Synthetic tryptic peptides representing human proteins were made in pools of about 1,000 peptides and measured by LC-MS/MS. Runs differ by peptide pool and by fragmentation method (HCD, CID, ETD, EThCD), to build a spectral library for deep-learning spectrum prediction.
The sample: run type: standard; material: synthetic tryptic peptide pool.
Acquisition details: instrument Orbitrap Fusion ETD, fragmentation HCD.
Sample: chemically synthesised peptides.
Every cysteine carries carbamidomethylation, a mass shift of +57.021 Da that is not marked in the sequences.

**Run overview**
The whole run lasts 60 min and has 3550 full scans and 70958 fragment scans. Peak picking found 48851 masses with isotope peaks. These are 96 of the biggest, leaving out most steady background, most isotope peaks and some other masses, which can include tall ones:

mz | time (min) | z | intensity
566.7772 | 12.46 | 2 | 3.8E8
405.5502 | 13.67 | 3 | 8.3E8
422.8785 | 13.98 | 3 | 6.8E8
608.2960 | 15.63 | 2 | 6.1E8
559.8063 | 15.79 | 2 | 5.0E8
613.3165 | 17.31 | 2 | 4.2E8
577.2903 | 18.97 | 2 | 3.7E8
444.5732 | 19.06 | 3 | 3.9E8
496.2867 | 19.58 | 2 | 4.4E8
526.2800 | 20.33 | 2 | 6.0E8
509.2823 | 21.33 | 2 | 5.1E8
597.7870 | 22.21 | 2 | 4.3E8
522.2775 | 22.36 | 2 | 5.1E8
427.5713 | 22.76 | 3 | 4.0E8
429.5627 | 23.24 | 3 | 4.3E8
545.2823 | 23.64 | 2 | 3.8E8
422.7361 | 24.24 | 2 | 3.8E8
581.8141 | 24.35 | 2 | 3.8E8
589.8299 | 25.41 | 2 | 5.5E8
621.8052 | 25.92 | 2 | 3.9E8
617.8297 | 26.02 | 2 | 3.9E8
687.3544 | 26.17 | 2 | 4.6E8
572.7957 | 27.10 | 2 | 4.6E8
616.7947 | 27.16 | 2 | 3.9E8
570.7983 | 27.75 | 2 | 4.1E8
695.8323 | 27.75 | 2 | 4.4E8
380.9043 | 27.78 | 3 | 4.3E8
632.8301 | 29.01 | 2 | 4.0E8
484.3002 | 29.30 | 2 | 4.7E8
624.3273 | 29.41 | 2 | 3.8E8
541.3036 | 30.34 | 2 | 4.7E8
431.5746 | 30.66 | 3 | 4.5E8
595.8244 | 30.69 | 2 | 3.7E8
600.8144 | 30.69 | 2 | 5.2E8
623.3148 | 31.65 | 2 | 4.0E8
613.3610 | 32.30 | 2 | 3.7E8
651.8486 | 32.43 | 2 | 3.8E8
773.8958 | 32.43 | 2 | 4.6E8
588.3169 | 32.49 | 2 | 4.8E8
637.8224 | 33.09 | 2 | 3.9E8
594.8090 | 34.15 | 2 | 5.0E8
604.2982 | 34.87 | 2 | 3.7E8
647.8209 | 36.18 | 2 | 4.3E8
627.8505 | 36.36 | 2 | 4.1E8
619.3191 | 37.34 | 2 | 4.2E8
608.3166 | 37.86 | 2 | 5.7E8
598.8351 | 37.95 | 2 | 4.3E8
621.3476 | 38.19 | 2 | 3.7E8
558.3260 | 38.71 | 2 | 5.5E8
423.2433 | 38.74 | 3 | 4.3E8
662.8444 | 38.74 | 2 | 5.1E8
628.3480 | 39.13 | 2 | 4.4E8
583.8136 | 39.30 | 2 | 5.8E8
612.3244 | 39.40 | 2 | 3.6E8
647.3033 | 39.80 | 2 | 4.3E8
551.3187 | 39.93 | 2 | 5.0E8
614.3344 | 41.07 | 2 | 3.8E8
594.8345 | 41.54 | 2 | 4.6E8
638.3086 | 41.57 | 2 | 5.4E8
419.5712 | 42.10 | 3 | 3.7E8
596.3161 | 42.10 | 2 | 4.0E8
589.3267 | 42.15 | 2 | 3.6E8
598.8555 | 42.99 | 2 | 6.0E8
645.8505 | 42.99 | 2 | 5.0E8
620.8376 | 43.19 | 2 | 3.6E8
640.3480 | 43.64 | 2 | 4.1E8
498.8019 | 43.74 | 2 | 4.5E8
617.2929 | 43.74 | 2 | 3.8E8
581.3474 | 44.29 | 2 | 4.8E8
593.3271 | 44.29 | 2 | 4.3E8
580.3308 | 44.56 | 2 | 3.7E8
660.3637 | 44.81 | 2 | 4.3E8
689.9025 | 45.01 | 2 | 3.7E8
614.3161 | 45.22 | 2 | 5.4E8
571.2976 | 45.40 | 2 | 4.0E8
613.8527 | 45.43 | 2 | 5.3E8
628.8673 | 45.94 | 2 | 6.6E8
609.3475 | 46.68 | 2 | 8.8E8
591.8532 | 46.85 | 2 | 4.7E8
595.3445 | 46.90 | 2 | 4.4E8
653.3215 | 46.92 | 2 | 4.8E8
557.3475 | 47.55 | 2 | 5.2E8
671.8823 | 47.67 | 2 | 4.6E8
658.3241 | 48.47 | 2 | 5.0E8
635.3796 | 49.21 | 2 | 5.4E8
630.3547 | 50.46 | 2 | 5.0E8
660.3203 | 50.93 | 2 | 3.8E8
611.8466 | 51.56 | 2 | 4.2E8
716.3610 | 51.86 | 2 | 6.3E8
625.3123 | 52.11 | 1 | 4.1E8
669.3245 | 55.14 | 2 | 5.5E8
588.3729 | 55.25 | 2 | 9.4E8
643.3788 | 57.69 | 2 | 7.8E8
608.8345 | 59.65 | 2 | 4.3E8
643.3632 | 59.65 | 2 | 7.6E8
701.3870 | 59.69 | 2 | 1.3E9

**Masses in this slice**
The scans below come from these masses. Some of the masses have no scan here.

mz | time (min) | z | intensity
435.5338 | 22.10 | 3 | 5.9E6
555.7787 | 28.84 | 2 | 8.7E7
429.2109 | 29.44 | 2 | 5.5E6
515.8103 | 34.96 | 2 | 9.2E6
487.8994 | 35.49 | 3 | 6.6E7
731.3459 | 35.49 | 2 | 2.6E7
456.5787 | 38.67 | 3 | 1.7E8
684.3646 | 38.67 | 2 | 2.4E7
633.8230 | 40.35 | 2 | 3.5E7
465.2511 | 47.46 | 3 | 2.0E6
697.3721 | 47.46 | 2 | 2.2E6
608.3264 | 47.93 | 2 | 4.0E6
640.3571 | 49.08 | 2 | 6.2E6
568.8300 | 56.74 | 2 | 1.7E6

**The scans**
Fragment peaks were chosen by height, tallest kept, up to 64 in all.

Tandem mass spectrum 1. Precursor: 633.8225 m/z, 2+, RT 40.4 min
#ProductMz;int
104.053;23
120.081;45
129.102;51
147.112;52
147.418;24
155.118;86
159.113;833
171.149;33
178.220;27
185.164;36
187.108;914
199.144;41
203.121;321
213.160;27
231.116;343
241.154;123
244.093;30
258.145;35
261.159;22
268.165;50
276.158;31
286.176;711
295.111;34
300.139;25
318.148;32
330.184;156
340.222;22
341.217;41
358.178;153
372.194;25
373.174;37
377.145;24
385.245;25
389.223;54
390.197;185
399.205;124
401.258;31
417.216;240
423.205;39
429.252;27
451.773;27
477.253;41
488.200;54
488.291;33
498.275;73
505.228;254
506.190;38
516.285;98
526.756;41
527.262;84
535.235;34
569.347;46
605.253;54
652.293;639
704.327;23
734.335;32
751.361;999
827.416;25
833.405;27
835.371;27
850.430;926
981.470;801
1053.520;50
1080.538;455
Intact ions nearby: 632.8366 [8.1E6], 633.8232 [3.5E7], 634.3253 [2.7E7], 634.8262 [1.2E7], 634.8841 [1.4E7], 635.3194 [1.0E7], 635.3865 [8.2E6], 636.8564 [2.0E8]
Marked peaks: 147.112 y1 | 276.158 y2 | 390.197 y3 | 505.228 y4 | 652.293 y5 | 751.361 y6 | 850.430 y7 | 981.470 y8 | 1080.538 y9 | 187.108 b2 | 286.176 b3 | 417.216 b4 | 516.285 b5 | 129.102 y1-H2O | 258.145 y2-H2O | 373.174 y3-NH3 | 488.200 y4-NH3 | 734.335 y6-NH3 | 833.405 y7-NH3 | 268.165 b3-H2O | 399.205 b4-H2O | 498.275 b5-H2O | 159.113 a2 | 389.223 a4 | 488.291 a5 | 171.149 internal VV-CO | 199.144 internal VV | 203.121 internal VM-CO | 231.116 internal VM | 244.093 internal NE | 330.184 internal VVM | 377.145 internal FDN | 429.252 internal VVMV | 477.253 internal MVVF | 506.190 internal FDNE | 104.053 imm M | 120.081 imm F
Putative peptide: SVVMVVFDNEK, 99%

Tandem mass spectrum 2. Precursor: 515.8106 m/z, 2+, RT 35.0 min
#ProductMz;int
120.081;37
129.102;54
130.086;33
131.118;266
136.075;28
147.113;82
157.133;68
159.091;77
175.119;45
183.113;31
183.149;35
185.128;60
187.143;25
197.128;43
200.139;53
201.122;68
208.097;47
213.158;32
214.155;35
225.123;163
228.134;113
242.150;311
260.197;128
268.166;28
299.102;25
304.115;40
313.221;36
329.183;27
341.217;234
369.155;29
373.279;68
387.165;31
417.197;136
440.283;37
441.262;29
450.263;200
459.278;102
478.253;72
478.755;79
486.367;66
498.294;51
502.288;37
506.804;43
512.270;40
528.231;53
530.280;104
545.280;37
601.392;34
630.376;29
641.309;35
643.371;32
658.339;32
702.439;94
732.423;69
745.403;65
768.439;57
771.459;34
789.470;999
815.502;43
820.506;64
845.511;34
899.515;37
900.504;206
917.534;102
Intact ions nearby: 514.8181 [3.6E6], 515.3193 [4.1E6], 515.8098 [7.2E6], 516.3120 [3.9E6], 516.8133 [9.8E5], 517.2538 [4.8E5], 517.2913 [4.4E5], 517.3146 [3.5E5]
Marked peaks: 147.113 y1 | 260.197 y2 | 373.279 y3 | 486.367 y4 | 601.392 y5 | 702.439 y6 | 789.470 y7 | 917.534 y8 | 242.150 b2 | 329.183 b3 | 658.339 b6 | 129.102 y1-H2O | 130.086 y1-NH3 | 771.459 y7-H2O | 899.515 y8-H2O | 900.504 y8-NH3 | 450.263 y8-H2O^2 | 225.123 b2-NH3 | 528.231 b5-NH3 | 641.309 b6-NH3 | 214.155 a2 | 506.804 parent-H2O^2 | 304.115 internal STD | 417.197 internal STDL
Putative peptide: LQSTDLILK, 98%

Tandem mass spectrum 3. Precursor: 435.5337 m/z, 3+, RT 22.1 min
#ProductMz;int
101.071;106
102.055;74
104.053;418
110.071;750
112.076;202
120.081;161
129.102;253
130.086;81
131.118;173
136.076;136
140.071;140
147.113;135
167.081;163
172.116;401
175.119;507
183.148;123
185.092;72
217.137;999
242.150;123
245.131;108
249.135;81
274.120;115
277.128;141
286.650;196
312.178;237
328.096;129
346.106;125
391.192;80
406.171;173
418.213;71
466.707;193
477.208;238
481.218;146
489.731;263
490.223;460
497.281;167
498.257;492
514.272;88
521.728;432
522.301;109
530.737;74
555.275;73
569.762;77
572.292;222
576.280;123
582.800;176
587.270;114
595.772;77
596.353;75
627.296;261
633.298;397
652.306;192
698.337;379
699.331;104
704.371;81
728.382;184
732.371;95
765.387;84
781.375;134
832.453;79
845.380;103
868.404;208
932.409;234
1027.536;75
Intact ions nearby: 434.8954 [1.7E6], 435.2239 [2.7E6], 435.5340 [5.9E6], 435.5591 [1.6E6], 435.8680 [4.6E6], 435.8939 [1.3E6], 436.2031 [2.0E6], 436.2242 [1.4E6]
Marked peaks: 175.119 y1 | 312.178 y2 | 498.257 y3 | 627.296 y4 | 698.337 y5 | 845.380 y6 | 932.409 y7 | 466.707 y7^2 | 530.737 y8^2 | 587.270 y9^2 | 245.131 b2 | 781.375 y6-CH4SO | 868.404 y7-CH4SO | 521.728 y8-H2O^2 | 555.275 y9-CH4SO^2 | 217.137 a2 | 242.150 internal LQ | 101.071 imm Q | 102.055 imm E | 104.053 imm M | 110.071 imm H | 699.331 y5 isotope
Putative peptide: MLQSM[Oxidation]AEWHR, 99%

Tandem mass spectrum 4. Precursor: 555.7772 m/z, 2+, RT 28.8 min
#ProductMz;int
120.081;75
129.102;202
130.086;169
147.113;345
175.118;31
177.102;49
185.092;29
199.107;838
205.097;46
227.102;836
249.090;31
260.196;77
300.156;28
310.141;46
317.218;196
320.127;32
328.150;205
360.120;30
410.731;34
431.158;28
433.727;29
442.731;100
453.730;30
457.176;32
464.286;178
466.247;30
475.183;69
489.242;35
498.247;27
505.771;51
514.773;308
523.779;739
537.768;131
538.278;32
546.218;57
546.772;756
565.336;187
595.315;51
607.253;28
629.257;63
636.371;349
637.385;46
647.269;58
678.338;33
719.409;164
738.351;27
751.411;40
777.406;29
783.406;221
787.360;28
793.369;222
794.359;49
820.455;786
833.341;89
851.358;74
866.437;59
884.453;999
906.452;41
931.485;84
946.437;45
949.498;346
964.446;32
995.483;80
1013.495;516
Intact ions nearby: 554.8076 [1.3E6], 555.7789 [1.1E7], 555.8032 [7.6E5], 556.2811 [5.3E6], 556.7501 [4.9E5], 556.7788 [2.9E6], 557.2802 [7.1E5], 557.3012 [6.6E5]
Marked peaks: 147.113 y1 | 260.196 y2 | 317.218 y3 | 464.286 y4 | 565.336 y5 | 636.371 y6 | 783.406 y7 | 884.453 y8 | 442.731 y8^2 | 1013.495 y9 | 227.102 b2 | 328.150 b3 | 475.183 b4 | 546.218 b5 | 647.269 b6 | 851.358 b8 | 964.446 b9 | 129.102 y1-H2O | 130.086 y1-NH3 | 719.409 y7-CH4SO | 820.455 y8-CH4SO | 866.437 y8-H2O | 410.731 y8-CH4SO^2 | 433.727 y8-H2O^2 | 949.498 y9-CH4SO | 995.483 y9-H2O | 498.247 y9-H2O^2 | 310.141 b3-H2O | 457.176 b4-H2O | 629.257 b6-H2O | 787.360 b8-CH4SO | 833.341 b8-H2O | 946.437 b9-H2O | 199.107 a2 | 300.156 a3 | 523.779 parent-CH4SO^2 | 546.772 parent-H2O^2 | 177.102 internal FG-CO | 205.097 internal FG | 249.090 internal TM[Oxidation] | 320.127 internal TM[Oxidation]A | 120.081 imm F | 637.385 y6 isotope
Putative peptide: PETM[Oxidation]ATFGLK, 99%

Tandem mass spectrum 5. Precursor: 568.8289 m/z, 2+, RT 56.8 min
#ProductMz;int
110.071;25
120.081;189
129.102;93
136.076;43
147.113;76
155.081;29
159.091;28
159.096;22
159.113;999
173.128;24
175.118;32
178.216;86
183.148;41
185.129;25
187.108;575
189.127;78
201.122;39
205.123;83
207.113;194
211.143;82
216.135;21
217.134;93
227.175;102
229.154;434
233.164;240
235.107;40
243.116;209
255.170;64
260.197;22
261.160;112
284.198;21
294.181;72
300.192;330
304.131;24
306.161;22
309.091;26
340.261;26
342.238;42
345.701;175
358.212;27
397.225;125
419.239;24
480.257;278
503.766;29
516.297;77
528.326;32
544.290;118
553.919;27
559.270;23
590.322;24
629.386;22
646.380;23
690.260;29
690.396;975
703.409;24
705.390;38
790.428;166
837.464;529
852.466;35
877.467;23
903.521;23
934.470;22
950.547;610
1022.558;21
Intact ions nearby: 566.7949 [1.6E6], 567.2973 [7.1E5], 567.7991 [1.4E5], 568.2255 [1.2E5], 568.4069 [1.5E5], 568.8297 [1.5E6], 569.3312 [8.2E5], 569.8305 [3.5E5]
Marked peaks: 147.113 y1 | 294.181 y2 | 480.257 y3 | 690.396 y5 | 345.701 y5^2 | 837.464 y6 | 419.239 y6^2 | 950.547 y7 | 187.108 b2 | 300.192 b3 | 129.102 y1-H2O | 159.113 a2 | 183.148 internal PI-CO | 211.143 internal PI | 233.164 internal LF-CO | 261.160 internal LF | 358.212 internal LFP | 397.225 internal PIW | 544.290 internal FPIW | 120.081 imm F | 159.091 imm W
Putative peptide: SVLFPIWFK, 99%

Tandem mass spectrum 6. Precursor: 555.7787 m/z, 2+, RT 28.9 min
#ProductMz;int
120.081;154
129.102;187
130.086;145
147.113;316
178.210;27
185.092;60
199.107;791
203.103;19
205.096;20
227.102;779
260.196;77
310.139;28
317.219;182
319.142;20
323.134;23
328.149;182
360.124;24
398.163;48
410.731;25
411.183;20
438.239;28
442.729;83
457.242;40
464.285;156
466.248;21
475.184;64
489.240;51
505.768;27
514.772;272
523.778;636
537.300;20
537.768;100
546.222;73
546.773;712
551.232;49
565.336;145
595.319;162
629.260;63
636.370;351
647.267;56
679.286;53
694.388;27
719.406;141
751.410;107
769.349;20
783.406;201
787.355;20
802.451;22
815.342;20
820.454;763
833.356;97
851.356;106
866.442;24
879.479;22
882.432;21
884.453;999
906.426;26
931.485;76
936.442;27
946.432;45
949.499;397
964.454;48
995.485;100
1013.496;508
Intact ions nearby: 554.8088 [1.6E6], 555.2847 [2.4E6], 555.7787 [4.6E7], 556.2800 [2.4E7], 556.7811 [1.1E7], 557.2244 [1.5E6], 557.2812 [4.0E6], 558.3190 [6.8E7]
The same precursor as scan 4 and at about the same time. The peaks in common include scan 4's y3, y4, y5, y6, y7, y8, y8^2 and y9.
Marked peaks: 147.113 y1 | 260.196 y2 | 317.219 y3 | 464.285 y4 | 565.336 y5 | 636.370 y6 | 783.406 y7 | 884.453 y8 | 442.729 y8^2 | 1013.496 y9 | 227.102 b2 | 328.149 b3 | 475.184 b4 | 546.222 b5 | 647.267 b6 | 851.356 b8 | 129.102 y1-H2O | 130.086 y1-NH3 | 719.406 y7-CH4SO | 820.454 y8-CH4SO | 866.442 y8-H2O | 410.731 y8-CH4SO^2 | 949.499 y9-CH4SO | 995.485 y9-H2O | 310.139 b3-H2O | 411.183 b4-CH4SO | 629.260 b6-H2O | 787.355 b8-CH4SO | 833.356 b8-H2O | 946.432 b9-H2O | 199.107 a2 | 523.778 parent-CH4SO^2 | 546.773 parent-H2O^2 | 205.096 internal FG | 120.081 imm F
Putative peptide: PETM[Oxidation]ATFGLK, 99%

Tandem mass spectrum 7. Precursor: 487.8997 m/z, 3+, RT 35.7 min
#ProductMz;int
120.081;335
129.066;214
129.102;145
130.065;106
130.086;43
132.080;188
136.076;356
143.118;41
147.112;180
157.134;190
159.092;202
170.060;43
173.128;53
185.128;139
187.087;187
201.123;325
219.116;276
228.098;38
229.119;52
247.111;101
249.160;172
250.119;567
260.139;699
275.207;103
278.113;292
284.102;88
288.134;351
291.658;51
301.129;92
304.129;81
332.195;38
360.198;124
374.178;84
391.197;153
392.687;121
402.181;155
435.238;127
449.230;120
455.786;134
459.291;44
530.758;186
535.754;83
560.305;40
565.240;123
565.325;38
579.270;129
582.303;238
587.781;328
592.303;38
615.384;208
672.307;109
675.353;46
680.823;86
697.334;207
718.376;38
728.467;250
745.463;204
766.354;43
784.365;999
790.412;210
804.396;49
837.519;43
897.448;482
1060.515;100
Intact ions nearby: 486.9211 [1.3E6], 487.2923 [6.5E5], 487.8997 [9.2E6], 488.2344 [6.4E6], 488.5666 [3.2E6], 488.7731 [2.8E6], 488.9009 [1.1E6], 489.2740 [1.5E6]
Marked peaks: 147.112 y1 | 275.207 y2 | 435.238 y3 | 582.303 y4 | 291.658 y4^2 | 697.334 y5 | 784.365 y6 | 392.687 y6^2 | 897.448 y7 | 449.230 y7^2 | 1060.515 y8 | 530.758 y8^2 | 587.781 y9^2 | 680.823 y10^2 | 288.134 b2 | 402.181 b3 | 565.240 b4 | 129.102 y1-H2O | 130.086 y1-NH3 | 766.354 y6-H2O | 579.270 y9-NH3^2 | 672.307 y10-NH3^2 | 260.139 a2 | 374.178 a3 | 173.128 internal IS-CO | 201.123 internal IS | 250.119 internal NY-CO | 278.113 internal NY | 301.129 internal WN | 391.197 internal NYI | 120.081 imm F | 136.076 imm Y | 159.092 imm W
Putative peptide: TWNYISDFCKK, 99%

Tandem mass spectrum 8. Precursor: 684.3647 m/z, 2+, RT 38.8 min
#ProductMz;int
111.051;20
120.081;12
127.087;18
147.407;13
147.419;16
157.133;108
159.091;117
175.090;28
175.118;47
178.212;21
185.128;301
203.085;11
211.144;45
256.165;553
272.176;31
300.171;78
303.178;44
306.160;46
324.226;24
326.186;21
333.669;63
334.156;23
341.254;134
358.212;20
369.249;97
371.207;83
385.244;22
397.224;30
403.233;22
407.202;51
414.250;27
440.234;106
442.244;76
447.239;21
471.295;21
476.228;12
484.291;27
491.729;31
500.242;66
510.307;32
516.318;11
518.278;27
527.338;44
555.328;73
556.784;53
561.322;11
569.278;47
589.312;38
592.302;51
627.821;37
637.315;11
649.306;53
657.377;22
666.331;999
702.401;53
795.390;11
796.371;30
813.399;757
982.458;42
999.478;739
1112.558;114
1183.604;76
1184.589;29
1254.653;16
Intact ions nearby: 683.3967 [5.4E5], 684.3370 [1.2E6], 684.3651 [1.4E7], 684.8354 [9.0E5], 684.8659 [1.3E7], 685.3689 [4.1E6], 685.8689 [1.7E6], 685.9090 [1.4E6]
Marked peaks: 175.118 y1 | 303.178 y2 | 440.234 y3 | 569.278 y4 | 666.331 y5 | 333.669 y5^2 | 813.399 y6 | 407.202 y6^2 | 999.478 y7 | 500.242 y7^2 | 1112.558 y8 | 556.784 y8^2 | 1183.604 y9 | 592.302 y9^2 | 627.821 y10^2 | 185.128 b2 | 256.165 b3 | 369.249 b4 | 555.328 b5 | 702.401 b6 | 649.306 y5-NH3 | 795.390 y6-H2O | 796.371 y6-NH3 | 982.458 y7-NH3 | 491.729 y7-NH3^2 | 157.133 a2 | 341.254 a4 | 527.338 a5 | 272.176 internal LW-CO | 300.171 internal LW | 306.160 internal WF-CO | 334.156 internal WF | 371.207 internal ALW | 442.244 internal AALW | 447.239 internal LWF | 518.278 internal ALWF | 120.081 imm F | 159.091 imm W | 1184.589 y9 isotope
Putative peptide: LAALWFPEHQR, 99%

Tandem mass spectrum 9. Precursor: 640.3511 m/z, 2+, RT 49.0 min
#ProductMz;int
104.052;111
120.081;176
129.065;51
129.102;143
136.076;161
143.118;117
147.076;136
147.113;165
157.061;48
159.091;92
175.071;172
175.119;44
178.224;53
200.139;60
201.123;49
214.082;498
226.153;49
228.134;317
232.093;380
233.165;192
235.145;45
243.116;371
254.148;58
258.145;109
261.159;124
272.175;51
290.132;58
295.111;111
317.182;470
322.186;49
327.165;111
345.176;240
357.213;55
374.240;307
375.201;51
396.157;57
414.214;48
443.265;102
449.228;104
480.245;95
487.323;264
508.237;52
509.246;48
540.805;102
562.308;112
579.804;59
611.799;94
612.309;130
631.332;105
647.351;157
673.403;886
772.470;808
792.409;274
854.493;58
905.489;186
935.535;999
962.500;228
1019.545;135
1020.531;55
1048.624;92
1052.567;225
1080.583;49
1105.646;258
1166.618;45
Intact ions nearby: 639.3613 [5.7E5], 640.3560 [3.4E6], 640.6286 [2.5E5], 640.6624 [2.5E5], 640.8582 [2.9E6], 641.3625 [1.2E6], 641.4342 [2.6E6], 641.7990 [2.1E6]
Marked peaks: 147.113 y1 | 374.240 y3 | 487.323 y4 | 673.403 y5 | 772.470 y6 | 935.535 y7 | 1048.624 y8 | 1105.646 y9 | 175.071 b2 | 232.093 b3 | 345.176 b4 | 508.237 b5 | 129.102 y1-H2O | 357.213 y3-NH3 | 157.061 b2-H2O | 214.082 b3-H2O | 327.165 b4-H2O | 147.076 a2 | 317.182 a4 | 480.245 a5 | 200.139 internal IN-CO | 228.134 internal IN | 258.145 internal SGL | 414.214 internal WIN | 562.308 internal LYVW | 136.076 imm Y | 159.091 imm W
Putative peptide: SSGLYVWINLK, 90%

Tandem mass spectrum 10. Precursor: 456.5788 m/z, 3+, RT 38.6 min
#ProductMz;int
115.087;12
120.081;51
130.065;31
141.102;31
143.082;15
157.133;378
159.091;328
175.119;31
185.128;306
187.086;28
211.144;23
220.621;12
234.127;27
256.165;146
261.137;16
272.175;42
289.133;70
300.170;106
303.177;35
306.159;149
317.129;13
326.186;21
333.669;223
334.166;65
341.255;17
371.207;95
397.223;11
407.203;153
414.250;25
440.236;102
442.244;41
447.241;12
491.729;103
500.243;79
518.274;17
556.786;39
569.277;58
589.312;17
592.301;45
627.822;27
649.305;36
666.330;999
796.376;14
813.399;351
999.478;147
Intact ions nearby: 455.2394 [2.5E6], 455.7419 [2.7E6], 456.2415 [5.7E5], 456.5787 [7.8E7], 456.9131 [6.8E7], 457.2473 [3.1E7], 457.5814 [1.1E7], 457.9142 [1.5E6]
The same neutral mass as scan 8, at another charge and at about the same time. Recurring here: that scan's y5^2, y6, y6^2, y7, y7^2, y8^2, y9^2 and y10^2.
Marked peaks: 175.119 y1 | 303.177 y2 | 440.236 y3 | 220.621 y3^2 | 569.277 y4 | 666.330 y5 | 333.669 y5^2 | 813.399 y6 | 407.203 y6^2 | 999.478 y7 | 500.243 y7^2 | 556.786 y8^2 | 592.301 y9^2 | 627.822 y10^2 | 185.128 b2 | 256.165 b3 | 649.305 y5-NH3 | 796.376 y6-NH3 | 491.729 y7-NH3^2 | 157.133 a2 | 115.087 internal AA-CO | 143.082 internal AA | 272.175 internal LW-CO | 300.170 internal LW | 371.207 internal ALW | 442.244 internal AALW | 447.241 internal LWF | 518.274 internal ALWF | 120.081 imm F | 159.091 imm W | 334.166 y5^2 isotope
Putative peptide: LAALWFPEHQR, 99%

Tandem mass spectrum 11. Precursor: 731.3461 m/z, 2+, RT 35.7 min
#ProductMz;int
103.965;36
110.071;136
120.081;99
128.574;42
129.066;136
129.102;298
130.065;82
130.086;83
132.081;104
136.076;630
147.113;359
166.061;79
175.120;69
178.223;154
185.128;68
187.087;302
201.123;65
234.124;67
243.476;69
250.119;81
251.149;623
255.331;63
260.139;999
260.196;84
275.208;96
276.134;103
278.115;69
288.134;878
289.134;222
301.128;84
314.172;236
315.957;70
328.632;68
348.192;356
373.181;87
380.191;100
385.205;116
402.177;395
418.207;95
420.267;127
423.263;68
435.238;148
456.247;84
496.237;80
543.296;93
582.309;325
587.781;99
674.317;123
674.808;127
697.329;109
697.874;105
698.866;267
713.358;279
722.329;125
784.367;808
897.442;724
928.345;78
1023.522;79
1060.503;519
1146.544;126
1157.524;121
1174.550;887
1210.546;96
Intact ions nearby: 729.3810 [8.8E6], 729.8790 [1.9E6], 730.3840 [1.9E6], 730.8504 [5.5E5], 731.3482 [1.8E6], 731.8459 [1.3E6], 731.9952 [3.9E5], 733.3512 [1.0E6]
The same neutral mass as scan 7, at another charge and at about the same time. The peaks in common include that scan's y2, y3, y4, y5, y6, y7, y8 and y9^2.
Marked peaks: 147.113 y1 | 275.208 y2 | 435.238 y3 | 582.309 y4 | 697.329 y5 | 784.367 y6 | 897.442 y7 | 1060.503 y8 | 1174.550 y9 | 587.781 y9^2 | 288.134 b2 | 402.177 b3 | 129.102 y1-H2O | 130.086 y1-NH3 | 418.207 y3-NH3 | 1157.524 y9-NH3 | 260.139 a2 | 722.329 parent-H2O^2 | 201.123 internal IS | 250.119 internal NY-CO | 278.115 internal NY | 289.134 internal CK | 301.128 internal WN | 120.081 imm F | 136.076 imm Y
Putative peptide: TWNYISDFCKK, 99%

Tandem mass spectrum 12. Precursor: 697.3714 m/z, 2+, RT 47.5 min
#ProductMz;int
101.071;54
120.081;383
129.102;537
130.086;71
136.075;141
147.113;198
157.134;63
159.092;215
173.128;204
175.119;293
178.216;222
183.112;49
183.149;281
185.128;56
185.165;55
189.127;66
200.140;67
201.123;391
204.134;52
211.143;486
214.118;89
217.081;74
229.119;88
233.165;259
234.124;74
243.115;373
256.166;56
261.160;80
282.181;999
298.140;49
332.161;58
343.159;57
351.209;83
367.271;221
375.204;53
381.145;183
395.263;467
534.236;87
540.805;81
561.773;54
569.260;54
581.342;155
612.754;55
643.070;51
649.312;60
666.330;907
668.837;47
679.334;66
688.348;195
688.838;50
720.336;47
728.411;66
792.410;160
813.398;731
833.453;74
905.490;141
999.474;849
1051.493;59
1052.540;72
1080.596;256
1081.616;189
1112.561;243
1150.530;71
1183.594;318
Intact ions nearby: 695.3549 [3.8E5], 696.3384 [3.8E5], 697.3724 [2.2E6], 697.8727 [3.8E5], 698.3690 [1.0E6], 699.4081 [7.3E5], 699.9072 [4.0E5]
Relative to scan 8, the neutral mass is about 26.01 Da heavier. Recurring here: scan 8's y1, y5, y6, y7, y8 and y9. Moved by the same mass: that scan's b2 to 211.143, b3 to 282.181, b4 to 395.263, b5 to 581.342, b6 to 728.411.
Marked peaks: 175.119 y1 | 666.330 y5 | 813.398 y6 | 999.474 y7 | 1112.561 y8 | 1183.594 y9 | 211.143 b2 | 282.181 b3 | 395.263 b4 | 581.342 b5 | 728.411 b6 | 183.149 a2 | 367.271 a4 | 157.134 internal AL-CO | 185.128 internal AL | 256.166 internal AAL | 101.071 imm Q | 120.081 imm F | 159.092 imm W
Putative peptide: [Delta:H(2)C(2)]-LAALWFPEHQR, 85%

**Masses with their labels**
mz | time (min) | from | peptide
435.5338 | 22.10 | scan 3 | MLQSM[Oxidation]AEWHR
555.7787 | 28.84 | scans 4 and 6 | PETM[Oxidation]ATFGLK
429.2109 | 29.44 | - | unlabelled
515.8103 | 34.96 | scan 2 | LQSTDLILK
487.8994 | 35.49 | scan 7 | TWNYISDFCKK
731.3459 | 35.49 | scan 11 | TWNYISDFCKK
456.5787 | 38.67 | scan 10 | LAALWFPEHQR
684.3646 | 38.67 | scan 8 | LAALWFPEHQR
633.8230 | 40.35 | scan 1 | SVVMVVFDNEK
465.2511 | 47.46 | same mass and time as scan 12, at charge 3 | [Delta:H(2)C(2)]-LAALWFPEHQR
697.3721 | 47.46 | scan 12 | [Delta:H(2)C(2)]-LAALWFPEHQR
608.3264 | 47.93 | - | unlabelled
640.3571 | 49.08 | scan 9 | SSGLYVWINLK
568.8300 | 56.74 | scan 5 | SVLFPIWFK